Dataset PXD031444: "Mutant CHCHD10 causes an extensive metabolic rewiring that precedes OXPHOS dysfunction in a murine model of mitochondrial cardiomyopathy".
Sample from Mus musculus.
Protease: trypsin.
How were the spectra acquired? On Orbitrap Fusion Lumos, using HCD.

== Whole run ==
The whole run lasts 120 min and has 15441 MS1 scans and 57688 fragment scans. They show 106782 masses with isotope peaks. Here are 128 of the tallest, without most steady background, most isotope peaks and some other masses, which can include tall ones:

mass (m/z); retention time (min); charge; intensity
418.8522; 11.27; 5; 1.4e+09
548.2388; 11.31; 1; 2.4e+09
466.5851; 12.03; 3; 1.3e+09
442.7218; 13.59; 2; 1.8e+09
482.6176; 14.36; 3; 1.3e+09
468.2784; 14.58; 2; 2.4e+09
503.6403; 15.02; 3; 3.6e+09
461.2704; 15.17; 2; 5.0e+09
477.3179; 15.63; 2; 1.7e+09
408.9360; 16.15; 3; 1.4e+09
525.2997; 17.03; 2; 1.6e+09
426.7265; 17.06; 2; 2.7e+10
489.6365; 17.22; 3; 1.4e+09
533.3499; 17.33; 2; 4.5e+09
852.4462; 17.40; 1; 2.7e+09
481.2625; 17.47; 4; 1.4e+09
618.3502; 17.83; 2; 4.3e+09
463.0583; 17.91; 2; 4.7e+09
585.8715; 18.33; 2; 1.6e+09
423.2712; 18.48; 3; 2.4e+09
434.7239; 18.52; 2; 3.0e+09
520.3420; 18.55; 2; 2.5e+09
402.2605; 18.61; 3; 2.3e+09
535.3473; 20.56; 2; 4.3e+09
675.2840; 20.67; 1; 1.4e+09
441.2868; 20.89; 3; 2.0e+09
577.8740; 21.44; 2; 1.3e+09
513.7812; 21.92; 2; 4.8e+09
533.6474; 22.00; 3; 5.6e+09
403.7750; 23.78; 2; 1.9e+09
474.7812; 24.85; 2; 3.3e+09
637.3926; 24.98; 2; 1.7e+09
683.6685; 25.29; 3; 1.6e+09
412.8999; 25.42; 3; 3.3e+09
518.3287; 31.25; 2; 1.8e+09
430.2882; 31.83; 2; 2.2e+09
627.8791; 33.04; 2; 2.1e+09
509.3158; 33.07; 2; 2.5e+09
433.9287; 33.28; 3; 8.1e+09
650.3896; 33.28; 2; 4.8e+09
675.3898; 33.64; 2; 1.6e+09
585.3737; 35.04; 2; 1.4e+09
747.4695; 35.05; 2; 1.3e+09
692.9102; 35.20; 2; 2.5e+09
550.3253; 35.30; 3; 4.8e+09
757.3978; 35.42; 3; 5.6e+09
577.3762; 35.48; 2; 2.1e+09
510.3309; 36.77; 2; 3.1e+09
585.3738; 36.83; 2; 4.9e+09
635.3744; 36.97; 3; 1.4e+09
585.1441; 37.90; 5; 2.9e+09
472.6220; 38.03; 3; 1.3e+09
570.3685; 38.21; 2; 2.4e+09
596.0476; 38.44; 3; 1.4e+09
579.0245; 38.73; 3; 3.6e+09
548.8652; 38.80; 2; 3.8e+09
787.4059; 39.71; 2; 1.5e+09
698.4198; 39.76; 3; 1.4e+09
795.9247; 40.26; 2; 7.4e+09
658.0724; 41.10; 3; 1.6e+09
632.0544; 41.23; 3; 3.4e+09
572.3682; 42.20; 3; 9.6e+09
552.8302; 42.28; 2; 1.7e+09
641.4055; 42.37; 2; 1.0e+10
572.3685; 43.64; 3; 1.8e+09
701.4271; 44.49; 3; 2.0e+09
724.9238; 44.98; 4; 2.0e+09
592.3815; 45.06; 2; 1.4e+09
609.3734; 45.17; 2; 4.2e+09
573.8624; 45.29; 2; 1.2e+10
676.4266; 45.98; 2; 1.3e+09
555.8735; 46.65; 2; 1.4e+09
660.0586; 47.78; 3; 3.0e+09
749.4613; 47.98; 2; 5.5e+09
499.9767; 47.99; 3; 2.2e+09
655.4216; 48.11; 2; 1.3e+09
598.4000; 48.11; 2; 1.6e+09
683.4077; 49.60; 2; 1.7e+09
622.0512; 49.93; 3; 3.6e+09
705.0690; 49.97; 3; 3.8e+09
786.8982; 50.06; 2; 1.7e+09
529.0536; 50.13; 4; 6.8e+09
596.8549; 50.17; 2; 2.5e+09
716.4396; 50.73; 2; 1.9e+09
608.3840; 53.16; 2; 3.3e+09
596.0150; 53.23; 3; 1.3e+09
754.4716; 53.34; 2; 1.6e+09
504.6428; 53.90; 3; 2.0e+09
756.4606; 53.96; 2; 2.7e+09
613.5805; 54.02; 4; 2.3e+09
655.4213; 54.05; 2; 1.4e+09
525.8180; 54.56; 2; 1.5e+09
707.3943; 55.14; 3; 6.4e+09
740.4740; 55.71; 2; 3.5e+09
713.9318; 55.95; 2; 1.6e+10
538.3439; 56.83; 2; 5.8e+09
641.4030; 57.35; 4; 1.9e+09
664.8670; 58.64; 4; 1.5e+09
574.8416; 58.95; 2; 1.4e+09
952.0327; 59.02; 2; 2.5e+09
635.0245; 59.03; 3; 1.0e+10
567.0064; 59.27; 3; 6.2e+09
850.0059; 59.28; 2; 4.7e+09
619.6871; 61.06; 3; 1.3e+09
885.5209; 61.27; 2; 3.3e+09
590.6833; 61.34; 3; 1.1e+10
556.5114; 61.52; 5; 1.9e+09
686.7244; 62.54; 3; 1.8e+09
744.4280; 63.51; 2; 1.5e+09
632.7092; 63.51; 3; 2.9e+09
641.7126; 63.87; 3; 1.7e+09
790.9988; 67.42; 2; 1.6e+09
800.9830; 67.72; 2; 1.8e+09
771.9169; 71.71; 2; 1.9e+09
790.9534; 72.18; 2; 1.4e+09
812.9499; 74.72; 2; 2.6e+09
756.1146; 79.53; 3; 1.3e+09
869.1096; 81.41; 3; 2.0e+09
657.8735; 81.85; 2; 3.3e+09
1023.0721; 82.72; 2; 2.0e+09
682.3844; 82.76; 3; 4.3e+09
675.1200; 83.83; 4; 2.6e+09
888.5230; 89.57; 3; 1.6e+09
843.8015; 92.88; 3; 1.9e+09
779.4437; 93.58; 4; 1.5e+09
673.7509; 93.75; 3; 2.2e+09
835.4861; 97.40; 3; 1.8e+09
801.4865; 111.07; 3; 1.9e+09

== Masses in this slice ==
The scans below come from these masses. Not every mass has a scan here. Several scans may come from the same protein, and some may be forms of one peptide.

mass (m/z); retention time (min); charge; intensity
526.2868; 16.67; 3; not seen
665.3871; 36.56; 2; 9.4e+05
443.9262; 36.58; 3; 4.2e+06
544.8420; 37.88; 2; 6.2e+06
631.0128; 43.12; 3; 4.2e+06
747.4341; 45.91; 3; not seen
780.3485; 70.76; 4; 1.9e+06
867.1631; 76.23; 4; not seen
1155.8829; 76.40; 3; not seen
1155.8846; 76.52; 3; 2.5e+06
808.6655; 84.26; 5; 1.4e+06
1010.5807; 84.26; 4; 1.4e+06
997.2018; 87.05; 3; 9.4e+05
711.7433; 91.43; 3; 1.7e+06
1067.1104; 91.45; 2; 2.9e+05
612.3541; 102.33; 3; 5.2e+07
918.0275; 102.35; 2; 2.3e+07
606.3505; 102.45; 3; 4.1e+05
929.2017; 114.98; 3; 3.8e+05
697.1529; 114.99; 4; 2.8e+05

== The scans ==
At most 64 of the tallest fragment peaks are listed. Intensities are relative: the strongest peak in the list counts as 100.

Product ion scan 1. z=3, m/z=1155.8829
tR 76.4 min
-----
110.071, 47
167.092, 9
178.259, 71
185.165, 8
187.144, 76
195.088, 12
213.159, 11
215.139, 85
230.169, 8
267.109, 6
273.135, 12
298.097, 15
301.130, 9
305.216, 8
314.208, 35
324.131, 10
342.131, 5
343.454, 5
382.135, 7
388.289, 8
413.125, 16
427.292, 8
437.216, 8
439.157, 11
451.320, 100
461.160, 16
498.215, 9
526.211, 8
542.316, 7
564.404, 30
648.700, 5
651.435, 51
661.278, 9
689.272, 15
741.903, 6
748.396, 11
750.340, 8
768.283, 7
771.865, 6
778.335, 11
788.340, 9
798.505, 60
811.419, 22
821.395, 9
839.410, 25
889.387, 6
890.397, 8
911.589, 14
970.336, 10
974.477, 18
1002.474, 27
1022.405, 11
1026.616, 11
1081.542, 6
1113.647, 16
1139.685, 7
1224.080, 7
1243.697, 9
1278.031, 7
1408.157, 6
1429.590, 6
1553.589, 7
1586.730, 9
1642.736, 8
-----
Marked peaks:
y1: 451.320
y2: 564.404
y3: 651.435
y4: 798.505
y5: 911.589
y6: 1026.616
y7: 1113.647
b2: 215.139
b3: 314.208
b4: 427.292
b5: 542.316
b7: 839.410
b8: 1002.474
b14: 1642.736
b15++: 890.397
b22++: 1278.031
y19-NH3++: 1224.080
b7-H2O: 821.395
a2: 187.144
a8: 974.477
int(GH-CO): 167.092
int(LV-CO): 185.165
int(GH): 195.088
int(LV): 213.159
int(HE): 267.109
int(HY-CO): 273.135
int(C[Carbamidomethyl]H): 298.097
int(HY): 301.130
int(GHE): 324.131
int(PED): 342.131
int(HED): 382.135
int(DC[Carbamidomethyl]H): 413.125
int(EIGH): 437.216
int(GHED): 439.157
int(C[Carbamidomethyl]HY): 461.160
int(LDC[Carbamidomethyl]H): 526.211
Imm-H: 110.071
whole tag: 305.216
Proposed sequence: TLVLDC[Carbamidomethyl]HYPEDEIGHEDEAESDIFSIK[TMTpro], probability 99%
Source protein: Complement component 1 Q subcomponent-binding protein, mitochondrial (C1qbp, O35658)

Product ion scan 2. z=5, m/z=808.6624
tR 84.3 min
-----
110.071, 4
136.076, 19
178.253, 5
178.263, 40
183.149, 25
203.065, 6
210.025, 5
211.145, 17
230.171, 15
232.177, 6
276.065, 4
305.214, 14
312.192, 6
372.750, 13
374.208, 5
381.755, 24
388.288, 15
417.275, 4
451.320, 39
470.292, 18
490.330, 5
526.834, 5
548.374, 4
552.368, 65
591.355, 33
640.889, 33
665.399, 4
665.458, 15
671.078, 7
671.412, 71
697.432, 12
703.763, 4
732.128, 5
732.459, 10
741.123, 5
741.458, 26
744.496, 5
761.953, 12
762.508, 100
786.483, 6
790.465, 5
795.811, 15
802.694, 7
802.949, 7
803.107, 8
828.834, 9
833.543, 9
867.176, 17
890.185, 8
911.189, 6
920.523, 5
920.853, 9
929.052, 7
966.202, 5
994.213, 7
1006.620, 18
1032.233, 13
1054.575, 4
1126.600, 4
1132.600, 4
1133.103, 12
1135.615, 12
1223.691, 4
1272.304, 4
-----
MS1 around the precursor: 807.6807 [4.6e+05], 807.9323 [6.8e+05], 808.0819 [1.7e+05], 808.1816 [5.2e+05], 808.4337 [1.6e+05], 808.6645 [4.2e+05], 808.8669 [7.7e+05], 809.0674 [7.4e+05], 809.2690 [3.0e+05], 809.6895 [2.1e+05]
Marked peaks:
y1: 451.320
y2: 552.368
y3: 665.458
y4: 762.508
y4++: 381.755
y5: 833.543
y5++: 417.275
b3++: 470.292
b4++: 526.834
b5++: 591.355
b6++: 640.889
b7++: 697.432
b8++: 761.953
b9++: 790.465
b10++: 1006.620
b10+++: 671.412
b11+++: 703.763
b12+++: 741.458
b13+++: 795.811
b14+++: 828.834
b15+++: 867.176
b16+++: 920.523
y4-H2O: 744.496
y4-H2O++: 372.750
int(PI-CO): 183.149
int(PI): 211.145
int(DC[Carbamidomethyl]): 276.065
int(PLT): 312.192
int(PIY): 374.208
int(GK[TMTpro]): 490.330
int(LEGK[TMTpro]): 732.459
Imm-Y: 136.076
whole tag: 305.214
b16+++ isotope: 920.853
Proposed sequence: [TMTpro]-SK[TMTpro]DIEVLEGK[TMTpro]PIYVDC[Carbamidomethyl]YGNLAPLTK[TMTpro], probability 99%
Source protein: Ankyrin-3 (Ank3, G5E8K5)

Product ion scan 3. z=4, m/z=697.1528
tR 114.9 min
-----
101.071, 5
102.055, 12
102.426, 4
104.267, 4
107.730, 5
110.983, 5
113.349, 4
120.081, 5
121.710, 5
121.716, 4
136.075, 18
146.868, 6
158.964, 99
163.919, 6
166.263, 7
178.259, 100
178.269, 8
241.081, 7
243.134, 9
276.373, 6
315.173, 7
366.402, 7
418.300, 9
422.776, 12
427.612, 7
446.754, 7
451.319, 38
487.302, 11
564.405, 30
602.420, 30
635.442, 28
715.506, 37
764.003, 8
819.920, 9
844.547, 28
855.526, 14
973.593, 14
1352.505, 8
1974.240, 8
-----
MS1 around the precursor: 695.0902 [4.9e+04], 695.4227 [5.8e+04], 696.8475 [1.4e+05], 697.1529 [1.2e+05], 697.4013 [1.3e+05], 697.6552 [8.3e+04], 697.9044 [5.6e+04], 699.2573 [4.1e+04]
Marked peaks:
y1: 451.319
y2: 564.405
y3: 635.442
y5: 855.526
b1: 418.300
b3: 602.420
b4: 715.506
b5: 844.547
b6: 973.593
Imm-Q: 101.071
Imm-E: 102.055
Imm-Y: 136.075
Proposed sequence: [TMTpro]-LLALEEATLSTDLQQGYALK[TMTpro], probability 90%
Source protein: E3 ubiquitin-protein ligase UBR4 (Ubr4, A2AN08)

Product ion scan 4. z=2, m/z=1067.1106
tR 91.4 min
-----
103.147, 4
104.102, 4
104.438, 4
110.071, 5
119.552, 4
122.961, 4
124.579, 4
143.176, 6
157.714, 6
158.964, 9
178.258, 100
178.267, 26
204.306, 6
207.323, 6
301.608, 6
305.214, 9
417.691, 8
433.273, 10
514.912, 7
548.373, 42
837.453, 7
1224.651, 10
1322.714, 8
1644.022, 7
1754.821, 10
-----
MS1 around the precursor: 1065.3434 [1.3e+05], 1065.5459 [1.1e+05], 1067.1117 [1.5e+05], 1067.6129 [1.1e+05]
Marked peaks:
y2: 548.373
b1: 433.273
b8: 1224.651
whole tag: 305.214
Proposed sequence: [TMTpro]-QYETIGLDFTIPK[TMTpro], probability 90%
Source protein: Proteasome activator complex subunit 4 (Psme4, Q5SSW2)

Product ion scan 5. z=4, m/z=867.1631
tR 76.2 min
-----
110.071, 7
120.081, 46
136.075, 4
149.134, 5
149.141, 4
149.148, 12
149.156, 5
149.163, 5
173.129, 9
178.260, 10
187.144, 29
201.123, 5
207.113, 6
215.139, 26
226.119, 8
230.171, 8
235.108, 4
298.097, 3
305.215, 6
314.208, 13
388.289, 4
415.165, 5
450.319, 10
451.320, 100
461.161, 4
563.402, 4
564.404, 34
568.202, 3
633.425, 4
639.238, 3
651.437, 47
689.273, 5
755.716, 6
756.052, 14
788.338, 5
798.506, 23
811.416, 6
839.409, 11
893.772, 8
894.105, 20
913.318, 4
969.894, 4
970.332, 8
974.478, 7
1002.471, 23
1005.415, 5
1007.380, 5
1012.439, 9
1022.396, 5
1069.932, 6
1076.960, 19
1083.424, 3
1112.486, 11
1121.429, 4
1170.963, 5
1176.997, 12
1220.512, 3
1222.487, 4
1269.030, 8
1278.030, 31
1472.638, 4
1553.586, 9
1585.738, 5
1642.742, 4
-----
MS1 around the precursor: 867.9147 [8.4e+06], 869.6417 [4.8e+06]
Same neutral mass as scan 1, at another charge and at about the same time. The peaks in common include scan 1's b7, b8, b14, b22++, y1, y2, y3 and y4.
Marked peaks:
y1: 451.320
y2: 564.404
y3: 651.437
y4: 798.506
b2: 215.139
b3: 314.208
b7: 839.409
b8: 1002.471
b12: 1472.638
b14: 1642.742
b17++: 1012.439
b18++: 1076.960
b19++: 1112.486
b20++: 1176.997
b21++: 1220.512
b22++: 1278.030
y3-H2O: 633.425
b22-H2O++: 1269.030
a2: 187.144
a7: 811.416
a8: 974.478
int(SI-CO): 173.129
int(SI): 201.123
int(FS-CO): 207.113
int(FS): 235.108
int(C[Carbamidomethyl]H): 298.097
int(C[Carbamidomethyl]HY): 461.161
Imm-H: 110.071
Imm-F: 120.081
Imm-Y: 136.075
whole tag: 305.215
Proposed sequence: TLVLDC[Carbamidomethyl]HYPEDEIGHEDEAESDIFSIK[TMTpro], probability 99%
Source protein: Complement component 1 Q subcomponent-binding protein, mitochondrial (C1qbp, O35658)

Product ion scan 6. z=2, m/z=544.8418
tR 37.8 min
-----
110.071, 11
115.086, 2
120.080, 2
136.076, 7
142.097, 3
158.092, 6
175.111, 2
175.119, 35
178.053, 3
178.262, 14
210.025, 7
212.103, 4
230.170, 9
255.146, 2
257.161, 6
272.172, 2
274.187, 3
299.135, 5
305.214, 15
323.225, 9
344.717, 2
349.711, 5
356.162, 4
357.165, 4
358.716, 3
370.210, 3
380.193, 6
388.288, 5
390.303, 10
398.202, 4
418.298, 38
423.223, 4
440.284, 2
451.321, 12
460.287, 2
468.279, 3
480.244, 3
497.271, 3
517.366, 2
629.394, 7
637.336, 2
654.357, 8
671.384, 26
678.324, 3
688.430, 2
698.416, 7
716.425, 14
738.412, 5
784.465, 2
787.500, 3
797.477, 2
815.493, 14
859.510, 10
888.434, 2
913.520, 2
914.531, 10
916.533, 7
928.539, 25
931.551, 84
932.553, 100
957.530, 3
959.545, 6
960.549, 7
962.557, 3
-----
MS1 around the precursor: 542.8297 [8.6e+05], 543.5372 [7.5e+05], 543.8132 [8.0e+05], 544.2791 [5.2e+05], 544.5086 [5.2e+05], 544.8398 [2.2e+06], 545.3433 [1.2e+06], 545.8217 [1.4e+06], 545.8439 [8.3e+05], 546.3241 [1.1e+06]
Marked peaks:
y1: 175.119
y2: 274.187
y4: 460.287
y6: 671.384
b1: 418.298
b3: 629.394
b4: 716.425
b5: 815.493
y1-NH3: 158.092
y2-NH3: 257.161
y6-NH3: 654.357
b4-H2O: 698.416
b5-H2O: 797.477
a1: 390.303
a4: 688.430
a5: 787.500
int(PNS): 299.135
int(PNSV): 398.202
int(PNSVV): 497.271
whole tag: 305.214
Proposed sequence: [TMTpro]-LPNSVVR, probability 95%
Source protein: Proteasome activator complex subunit 4 (Psme4, Q5SSW2)

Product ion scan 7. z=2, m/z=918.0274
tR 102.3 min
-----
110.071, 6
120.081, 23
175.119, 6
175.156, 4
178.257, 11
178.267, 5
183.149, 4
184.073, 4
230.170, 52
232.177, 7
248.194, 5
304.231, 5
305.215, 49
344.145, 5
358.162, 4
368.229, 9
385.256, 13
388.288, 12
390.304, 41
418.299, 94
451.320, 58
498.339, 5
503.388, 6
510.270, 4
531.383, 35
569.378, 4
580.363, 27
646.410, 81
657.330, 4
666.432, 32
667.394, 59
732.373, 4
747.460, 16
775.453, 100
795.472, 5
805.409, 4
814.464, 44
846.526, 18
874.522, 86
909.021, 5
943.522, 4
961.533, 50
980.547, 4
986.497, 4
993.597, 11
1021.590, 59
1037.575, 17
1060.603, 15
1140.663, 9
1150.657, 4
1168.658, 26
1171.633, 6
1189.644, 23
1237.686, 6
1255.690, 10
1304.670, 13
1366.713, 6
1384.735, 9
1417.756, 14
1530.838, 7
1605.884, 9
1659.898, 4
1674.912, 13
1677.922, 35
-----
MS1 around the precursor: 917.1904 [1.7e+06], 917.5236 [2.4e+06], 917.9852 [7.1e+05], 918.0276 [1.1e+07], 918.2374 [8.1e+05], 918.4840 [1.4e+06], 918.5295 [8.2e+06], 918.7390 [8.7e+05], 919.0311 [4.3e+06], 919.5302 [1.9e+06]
Marked peaks:
y1: 451.320
y2: 580.363
y3: 667.394
y4: 814.464
y5: 961.533
y6: 1060.603
y7: 1189.644
y8: 1304.670
y9: 1417.756
b1: 418.299
b2: 531.383
b3: 646.410
b4: 775.453
b5: 874.522
b6: 1021.590
b7: 1168.658
b8: 1255.690
b9: 1384.735
y5-H2O: 943.522
y7-H2O: 1171.633
b7-H2O: 1150.657
b8-H2O: 1237.686
b9-H2O: 1366.713
a1: 390.304
a2: 503.388
a4: 747.460
a5: 846.526
a6: 993.597
a7: 1140.663
prec-H2O++: 909.021
int(DEV): 344.145
int(LDE): 358.162
Imm-F: 120.081
whole tag: 305.215
Proposed sequence: [TMTpro]-LLDEVFFSEK[TMTpro], probability 99%
Source protein: Proteasome subunit alpha type-4 (Psma4, Q9R1P0)

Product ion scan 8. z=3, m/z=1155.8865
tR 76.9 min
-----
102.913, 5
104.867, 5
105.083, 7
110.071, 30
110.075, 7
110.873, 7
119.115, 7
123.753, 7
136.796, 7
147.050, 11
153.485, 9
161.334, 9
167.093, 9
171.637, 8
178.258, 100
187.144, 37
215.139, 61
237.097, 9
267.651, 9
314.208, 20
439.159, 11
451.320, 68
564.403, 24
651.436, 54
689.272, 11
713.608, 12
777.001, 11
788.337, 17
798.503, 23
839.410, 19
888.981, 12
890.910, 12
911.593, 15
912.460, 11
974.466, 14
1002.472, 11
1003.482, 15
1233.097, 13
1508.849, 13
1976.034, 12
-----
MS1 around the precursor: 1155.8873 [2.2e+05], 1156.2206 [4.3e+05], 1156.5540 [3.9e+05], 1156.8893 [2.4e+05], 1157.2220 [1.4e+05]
The same precursor as scan 1. The peaks in common include scan 1's b3, b7, b8, y1, y2, y3, y4 and y5.
Marked peaks:
y1: 451.320
y2: 564.403
y3: 651.436
y4: 798.503
y5: 911.593
y13++: 912.460
b2: 215.139
b3: 314.208
b7: 839.410
b8: 1002.472
a2: 187.144
int(GHED): 439.159
Imm-H: 110.071
Proposed sequence: TLVLDC[Carbamidomethyl]HYPEDEIGHEDEAESDIFSIK[TMTpro], probability 90%
Source protein: Complement component 1 Q subcomponent-binding protein, mitochondrial (C1qbp, O35658)

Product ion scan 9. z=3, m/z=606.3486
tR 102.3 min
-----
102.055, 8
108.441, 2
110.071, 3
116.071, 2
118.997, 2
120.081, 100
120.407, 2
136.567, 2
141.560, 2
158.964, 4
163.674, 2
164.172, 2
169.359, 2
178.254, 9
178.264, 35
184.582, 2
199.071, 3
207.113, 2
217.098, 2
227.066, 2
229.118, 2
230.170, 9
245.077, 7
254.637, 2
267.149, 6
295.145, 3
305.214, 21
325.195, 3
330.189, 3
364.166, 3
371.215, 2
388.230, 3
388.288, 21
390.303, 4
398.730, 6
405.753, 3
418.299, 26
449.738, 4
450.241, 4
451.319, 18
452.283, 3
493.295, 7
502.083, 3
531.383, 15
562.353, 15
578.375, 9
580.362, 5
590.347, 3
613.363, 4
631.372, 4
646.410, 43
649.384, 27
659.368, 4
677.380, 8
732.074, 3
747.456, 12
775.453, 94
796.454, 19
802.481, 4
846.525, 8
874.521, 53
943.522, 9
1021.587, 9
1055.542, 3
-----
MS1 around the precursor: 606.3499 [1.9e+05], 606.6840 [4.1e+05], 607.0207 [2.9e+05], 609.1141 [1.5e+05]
Compared with scan 7, this peptide measures about 18.02 Da lighter. Shared peaks include scan 7's b1, b2, b3, b4, b5, b6, y1 and y2. Shifted by that mass: scan 7's y3 to 649.384, y4 to 796.454, y5 to 943.522.
Marked peaks:
y1: 451.319
y2: 580.362
y3: 649.384
y3++: 325.195
y4: 796.454
y4++: 398.730
y5: 943.522
b1: 418.299
b2: 531.383
b3: 646.410
b4: 775.453
b5: 874.521
b6: 1021.587
y2-H2O: 562.353
y3-H2O: 631.372
a1: 390.303
a4: 747.456
a5: 846.525
int(S[Dehydrated]E): 199.071
int(FS[Dehydrated]): 217.098
int(DE-H2O): 227.066
int(LD): 229.118
int(DE): 245.077
int(FF-CO): 267.149
int(FF): 295.145
int(FFS[Dehydrated]): 364.166
Imm-E: 102.055
Imm-F: 120.081
whole tag: 305.214
Proposed sequence: [TMTpro]-LLDEVFFS[Dehydrated]EK[TMTpro], probability 80%; [TMTpro]-LLDEVFFSE[Dehydrated]K[TMTpro], probability 10%
The fragments leave the site open.
Source protein: Proteasome subunit alpha type-4 (Psma4, Q9R1P0)

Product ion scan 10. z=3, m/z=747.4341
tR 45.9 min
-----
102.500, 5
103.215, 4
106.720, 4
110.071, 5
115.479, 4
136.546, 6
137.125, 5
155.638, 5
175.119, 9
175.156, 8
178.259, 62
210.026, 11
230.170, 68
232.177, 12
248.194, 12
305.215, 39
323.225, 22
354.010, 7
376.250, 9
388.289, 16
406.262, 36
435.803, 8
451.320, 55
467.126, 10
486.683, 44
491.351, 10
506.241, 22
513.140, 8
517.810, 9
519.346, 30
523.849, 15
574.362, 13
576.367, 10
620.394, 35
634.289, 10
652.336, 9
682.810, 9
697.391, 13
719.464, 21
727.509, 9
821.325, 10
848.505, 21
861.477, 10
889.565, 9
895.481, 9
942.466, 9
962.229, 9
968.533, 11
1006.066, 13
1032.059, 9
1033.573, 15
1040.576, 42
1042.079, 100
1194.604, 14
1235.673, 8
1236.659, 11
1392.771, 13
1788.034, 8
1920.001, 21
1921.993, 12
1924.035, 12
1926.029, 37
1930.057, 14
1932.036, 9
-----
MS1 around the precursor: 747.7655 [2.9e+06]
Marked peaks:
y1: 451.320
y3++: 523.849
y6: 1392.771
y9++: 861.477
b1: 406.262
b2: 519.346
b3: 620.394
b4: 719.464
b5: 848.505
b8: 1194.604
b10++: 895.481
a2: 491.351
whole tag: 305.215
Proposed sequence: [TMTpro]-TLTVEGC[Carbamidomethyl]EYK[TMTpro]K[TMTpro], probability 99%
Source protein: Proteasome activator complex subunit 4 (Psme4, Q5SSW2)

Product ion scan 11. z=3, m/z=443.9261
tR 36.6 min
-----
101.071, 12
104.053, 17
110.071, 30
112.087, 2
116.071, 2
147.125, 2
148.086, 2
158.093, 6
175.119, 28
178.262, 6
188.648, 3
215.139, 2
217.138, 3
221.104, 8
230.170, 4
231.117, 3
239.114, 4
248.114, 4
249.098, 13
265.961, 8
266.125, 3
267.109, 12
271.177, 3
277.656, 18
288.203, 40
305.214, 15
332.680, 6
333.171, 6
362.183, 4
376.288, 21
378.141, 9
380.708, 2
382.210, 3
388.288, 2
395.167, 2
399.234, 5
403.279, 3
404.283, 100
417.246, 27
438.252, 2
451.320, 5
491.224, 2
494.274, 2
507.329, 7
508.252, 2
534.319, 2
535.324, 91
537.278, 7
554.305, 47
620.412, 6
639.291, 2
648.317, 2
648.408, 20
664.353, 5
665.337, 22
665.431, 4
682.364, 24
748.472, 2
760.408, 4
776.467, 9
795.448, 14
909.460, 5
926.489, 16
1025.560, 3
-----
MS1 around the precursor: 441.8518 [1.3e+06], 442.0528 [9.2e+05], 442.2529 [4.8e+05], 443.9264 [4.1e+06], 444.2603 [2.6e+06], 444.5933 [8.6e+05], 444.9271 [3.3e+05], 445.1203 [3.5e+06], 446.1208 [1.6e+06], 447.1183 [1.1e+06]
Marked peaks:
y1: 175.119
y2: 288.203
y3: 417.246
y4: 554.305
y4++: 277.656
y5: 682.364
y6: 795.448
y7: 926.489
b1: 404.283
b2: 535.324
b3: 648.408
b4: 776.467
y1-NH3: 158.093
y2-NH3: 271.177
y3-H2O: 399.234
y4-NH3: 537.278
y5-H2O: 664.353
y5-NH3: 665.337
y5-H2O++: 332.680
y5-NH3++: 333.171
y7-NH3: 909.460
a1: 376.288
a2: 507.329
a3: 620.412
a4: 748.472
prec-NH3+++: 438.252
int(HE-CO): 239.114
int(HE-H2O): 249.098
int(QH): 266.125
int(HE): 267.109
int(QHE): 395.167
int(LQHE): 508.252
Imm-Q: 101.071
Imm-M: 104.053
Imm-H: 110.071
Imm-R-NH3: 112.087
whole tag: 305.214
Proposed sequence: [TMTpro]-VMLQHELR, probability 99%
Source protein: Proteasome activator complex subunit 4 (Psme4, Q5SSW2)

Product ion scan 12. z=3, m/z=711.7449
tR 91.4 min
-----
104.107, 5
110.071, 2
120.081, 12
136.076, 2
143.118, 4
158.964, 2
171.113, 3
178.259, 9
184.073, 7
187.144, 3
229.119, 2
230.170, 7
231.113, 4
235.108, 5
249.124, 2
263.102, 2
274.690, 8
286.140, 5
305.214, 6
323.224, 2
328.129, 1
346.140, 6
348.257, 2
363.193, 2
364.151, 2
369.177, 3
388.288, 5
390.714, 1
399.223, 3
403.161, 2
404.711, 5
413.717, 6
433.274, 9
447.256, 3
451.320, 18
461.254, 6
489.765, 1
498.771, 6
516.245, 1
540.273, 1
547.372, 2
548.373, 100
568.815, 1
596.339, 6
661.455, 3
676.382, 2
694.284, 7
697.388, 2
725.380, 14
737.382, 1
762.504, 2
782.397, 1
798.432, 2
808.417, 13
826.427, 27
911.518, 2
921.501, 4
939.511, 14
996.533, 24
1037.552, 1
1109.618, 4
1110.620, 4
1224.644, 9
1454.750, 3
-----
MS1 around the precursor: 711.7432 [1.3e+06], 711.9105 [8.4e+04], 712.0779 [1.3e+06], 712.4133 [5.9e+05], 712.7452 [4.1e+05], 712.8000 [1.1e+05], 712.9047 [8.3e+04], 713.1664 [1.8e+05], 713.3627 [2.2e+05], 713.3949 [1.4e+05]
The same neutral mass as scan 4, in a different charge state and at about the same time. Shared peaks include that scan's b1, b8 and y2.
Marked peaks:
y1: 451.320
y2: 548.373
y2++: 274.690
y3: 661.455
y4: 762.504
b1: 433.274
b2: 596.339
b3: 725.380
b4: 826.427
b5: 939.511
b6: 996.533
b7: 1109.618
b8: 1224.644
b4-H2O: 808.417
b5-H2O: 921.501
b10-H2O: 1454.750
a3: 697.388
a4: 798.432
a5: 911.518
int(IG-CO): 143.118
int(IG): 171.113
int(LD): 229.119
int(FT-H2O): 231.113
int(DF-CO): 235.108
int(FT): 249.124
int(DF): 263.102
int(GLD): 286.140
int(DFT-H2O): 346.140
int(DFT): 364.151
int(IGLD): 399.223
Imm-F: 120.081
Imm-Y: 136.076
whole tag: 305.214
b7 isotope: 1110.620
Proposed sequence: [TMTpro]-QYETIGLDFTIPK[TMTpro], probability 99%
Source protein: Proteasome activator complex subunit 4 (Psme4, Q5SSW2)

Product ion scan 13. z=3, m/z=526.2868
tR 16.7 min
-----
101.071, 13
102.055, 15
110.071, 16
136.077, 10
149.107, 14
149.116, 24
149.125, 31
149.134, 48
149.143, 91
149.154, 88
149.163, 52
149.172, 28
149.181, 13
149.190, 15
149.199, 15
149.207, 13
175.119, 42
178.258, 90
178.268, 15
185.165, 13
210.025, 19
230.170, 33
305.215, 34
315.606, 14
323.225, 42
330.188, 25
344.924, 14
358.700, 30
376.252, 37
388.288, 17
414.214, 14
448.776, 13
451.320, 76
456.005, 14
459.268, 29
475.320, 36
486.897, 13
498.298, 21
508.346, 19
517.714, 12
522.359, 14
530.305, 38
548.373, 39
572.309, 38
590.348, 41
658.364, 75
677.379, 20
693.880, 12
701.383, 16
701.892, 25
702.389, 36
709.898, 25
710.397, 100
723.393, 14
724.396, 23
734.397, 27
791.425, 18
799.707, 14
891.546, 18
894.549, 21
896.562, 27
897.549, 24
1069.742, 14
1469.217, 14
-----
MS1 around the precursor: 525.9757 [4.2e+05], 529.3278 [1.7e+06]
Marked peaks:
y1: 175.119
y5: 459.268
y6: 530.305
y8: 658.364
b1: 376.252
b2: 475.320
b3: 590.348
b4: 677.379
b5: 734.397
b6: 791.425
Imm-Q: 101.071
whole tag: 305.215
Proposed sequence: [TMTpro]-AVDSGGQGAAAAAAR, probability 99%
Source protein: Ubiquitin carboxyl-terminal hydrolase MINDY-2 (Mindy2, Q6PDI6)

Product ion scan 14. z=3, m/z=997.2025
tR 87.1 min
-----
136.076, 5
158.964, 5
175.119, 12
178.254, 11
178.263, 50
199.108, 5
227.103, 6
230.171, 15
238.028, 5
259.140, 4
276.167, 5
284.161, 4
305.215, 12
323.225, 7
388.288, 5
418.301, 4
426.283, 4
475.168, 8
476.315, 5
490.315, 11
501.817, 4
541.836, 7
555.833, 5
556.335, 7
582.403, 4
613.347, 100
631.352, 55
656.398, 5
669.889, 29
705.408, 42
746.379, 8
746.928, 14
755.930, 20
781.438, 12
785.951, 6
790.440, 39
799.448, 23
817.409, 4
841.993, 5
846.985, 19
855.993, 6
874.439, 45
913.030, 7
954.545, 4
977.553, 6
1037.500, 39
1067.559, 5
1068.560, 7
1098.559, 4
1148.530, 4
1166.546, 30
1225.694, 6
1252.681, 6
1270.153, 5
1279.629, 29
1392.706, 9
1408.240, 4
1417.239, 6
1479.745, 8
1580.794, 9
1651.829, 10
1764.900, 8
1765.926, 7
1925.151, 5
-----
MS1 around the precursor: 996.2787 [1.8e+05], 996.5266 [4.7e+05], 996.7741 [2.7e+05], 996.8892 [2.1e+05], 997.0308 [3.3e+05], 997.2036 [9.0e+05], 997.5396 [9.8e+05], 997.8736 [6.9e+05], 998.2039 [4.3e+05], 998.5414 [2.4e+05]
Marked peaks:
y1: 175.119
y2: 276.167
y6: 631.352
y7: 746.379
y8: 817.409
y9: 874.439
y10: 1037.500
y11: 1166.546
y12: 1279.629
y13: 1392.706
y14: 1479.745
y15: 1580.794
y16: 1651.829
y17: 1764.900
b2++: 426.283
b3++: 490.315
b4++: 555.833
b5: 1225.694
b5++: 613.347
b6++: 669.889
b7++: 705.408
b8++: 755.930
b9++: 799.448
b10++: 855.993
b21++: 1408.240
y2-NH3: 259.140
y11-H2O: 1148.530
b8-H2O++: 746.928
b9-H2O++: 790.440
b10-H2O++: 846.985
Imm-Y: 136.076
whole tag: 305.215
Proposed sequence: [TMTpro]-K[TMTpro]NQMDIATSLLEYGADANAVTR, probability 99%
Source protein: Ankyrin-3 (Ank3, G5E8K5)

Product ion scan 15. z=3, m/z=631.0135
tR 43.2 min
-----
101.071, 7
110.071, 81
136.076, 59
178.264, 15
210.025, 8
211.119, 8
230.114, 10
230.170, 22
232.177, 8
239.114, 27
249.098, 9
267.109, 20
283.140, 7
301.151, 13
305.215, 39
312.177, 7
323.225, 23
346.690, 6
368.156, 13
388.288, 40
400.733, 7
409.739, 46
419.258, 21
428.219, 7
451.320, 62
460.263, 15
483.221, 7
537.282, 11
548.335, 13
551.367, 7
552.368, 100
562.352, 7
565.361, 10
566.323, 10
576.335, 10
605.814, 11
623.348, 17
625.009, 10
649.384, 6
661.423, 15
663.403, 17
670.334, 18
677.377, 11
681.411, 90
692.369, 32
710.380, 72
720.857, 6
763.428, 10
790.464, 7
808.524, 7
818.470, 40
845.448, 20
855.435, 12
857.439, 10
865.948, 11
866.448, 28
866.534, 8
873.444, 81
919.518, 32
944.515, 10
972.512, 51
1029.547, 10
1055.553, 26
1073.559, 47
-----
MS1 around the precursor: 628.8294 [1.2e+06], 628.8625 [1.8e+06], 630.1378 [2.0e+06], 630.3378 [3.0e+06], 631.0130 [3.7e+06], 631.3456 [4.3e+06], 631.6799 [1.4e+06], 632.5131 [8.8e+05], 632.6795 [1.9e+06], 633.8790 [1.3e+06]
Marked peaks:
y1: 451.320
y2: 552.368
y3: 681.411
y4: 818.470
y4++: 409.739
y5: 919.518
y5++: 460.263
b1: 419.258
b2: 566.323
b3: 623.348
b4: 710.380
b5: 873.444
b6: 972.512
b7: 1073.559
b8++: 605.814
b9++: 670.334
b10++: 720.857
y3-H2O: 663.403
y4-H2O++: 400.733
b4-H2O: 692.369
b5-H2O: 855.435
b7-H2O: 1055.553
a5: 845.448
a6: 944.515
prec-H2O+++: 625.009
int(TH-CO): 211.119
int(TH): 239.114
int(HE-H2O): 249.098
int(HE): 267.109
int(THE): 368.156
Imm-H: 110.071
Imm-Y: 136.076
whole tag: 305.215
Proposed sequence: [TMTpro]-NFGSYVTHETK[TMTpro], probability 99%
Source protein: Dynein light chain 2, cytoplasmic (Dynll2, Q9D0M5) (or a close relative)

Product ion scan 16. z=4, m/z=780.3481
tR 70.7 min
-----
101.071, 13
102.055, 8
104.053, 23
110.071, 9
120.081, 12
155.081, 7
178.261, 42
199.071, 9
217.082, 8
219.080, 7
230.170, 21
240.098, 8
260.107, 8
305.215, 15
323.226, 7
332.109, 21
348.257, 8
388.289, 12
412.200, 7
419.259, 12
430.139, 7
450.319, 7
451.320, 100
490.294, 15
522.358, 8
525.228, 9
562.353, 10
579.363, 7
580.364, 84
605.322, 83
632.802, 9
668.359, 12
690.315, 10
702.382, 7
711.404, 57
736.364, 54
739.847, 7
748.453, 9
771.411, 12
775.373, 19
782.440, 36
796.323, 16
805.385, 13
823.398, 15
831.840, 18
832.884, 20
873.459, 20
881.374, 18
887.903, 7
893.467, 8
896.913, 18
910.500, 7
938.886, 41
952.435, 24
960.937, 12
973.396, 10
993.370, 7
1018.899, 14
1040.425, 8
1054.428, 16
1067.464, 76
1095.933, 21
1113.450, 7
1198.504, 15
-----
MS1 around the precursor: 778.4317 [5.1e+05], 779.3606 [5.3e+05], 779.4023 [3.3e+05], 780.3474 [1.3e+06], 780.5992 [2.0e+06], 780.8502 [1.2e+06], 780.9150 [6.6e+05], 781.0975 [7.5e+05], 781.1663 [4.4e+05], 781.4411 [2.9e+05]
Marked peaks: -
Proposed sequence: unassigned

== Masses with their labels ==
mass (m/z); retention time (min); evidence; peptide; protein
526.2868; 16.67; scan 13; [TMTpro]-AVDSGGQGAAAAAAR; Mindy2
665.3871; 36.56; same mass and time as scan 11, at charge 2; [TMTpro]-VMLQHELR; Psme4
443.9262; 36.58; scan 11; [TMTpro]-VMLQHELR; Psme4
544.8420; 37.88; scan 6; [TMTpro]-LPNSVVR; Psme4
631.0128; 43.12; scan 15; [TMTpro]-NFGSYVTHETK[TMTpro]; Dynll2 (or a close relative)
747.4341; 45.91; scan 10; [TMTpro]-TLTVEGC[Carbamidomethyl]EYK[TMTpro]K[TMTpro]; Psme4
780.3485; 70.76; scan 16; unassigned; -
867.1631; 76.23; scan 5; TLVLDC[Carbamidomethyl]HYPEDEIGHEDEAESDIFSIK[TMTpro]; C1qbp
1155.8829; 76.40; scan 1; TLVLDC[Carbamidomethyl]HYPEDEIGHEDEAESDIFSIK[TMTpro]; C1qbp
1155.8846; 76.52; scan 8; TLVLDC[Carbamidomethyl]HYPEDEIGHEDEAESDIFSIK[TMTpro]; C1qbp
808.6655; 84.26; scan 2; [TMTpro]-SK[TMTpro]DIEVLEGK[TMTpro]PIYVDC[Carbamidomethyl]YGNLAPLTK[TMTpro]; Ank3
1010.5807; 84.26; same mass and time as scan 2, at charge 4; [TMTpro]-SK[TMTpro]DIEVLEGK[TMTpro]PIYVDC[Carbamidomethyl]YGNLAPLTK[TMTpro]; Ank3
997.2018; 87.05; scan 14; [TMTpro]-K[TMTpro]NQMDIATSLLEYGADANAVTR; Ank3
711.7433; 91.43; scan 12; [TMTpro]-QYETIGLDFTIPK[TMTpro]; Psme4
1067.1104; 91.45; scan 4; [TMTpro]-QYETIGLDFTIPK[TMTpro]; Psme4
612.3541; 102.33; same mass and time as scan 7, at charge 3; [TMTpro]-LLDEVFFSEK[TMTpro]; Psma4
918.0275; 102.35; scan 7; [TMTpro]-LLDEVFFSEK[TMTpro]; Psma4
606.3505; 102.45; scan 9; [TMTpro]-LLDEVFFS[Dehydrated]EK[TMTpro] (site uncertain); Psma4
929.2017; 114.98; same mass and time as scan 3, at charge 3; [TMTpro]-LLALEEATLSTDLQQGYALK[TMTpro]; Ubr4
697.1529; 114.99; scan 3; [TMTpro]-LLALEEATLSTDLQQGYALK[TMTpro]; Ubr4

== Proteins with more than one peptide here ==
- Scans 2 and 14: 2 peptides of Ankyrin-3 (Ank3, G5E8K5). These scans cover residues 624-645 and 1355-1379 of its 1961 residues.
- Scans 4, 6, 10, 11 and 12: 4 peptides of Proteasome activator complex subunit 4 (Psme4, Q5SSW2). These scans cover residues 360-366, 944-962 and 1086-1098 of its 1843 residues.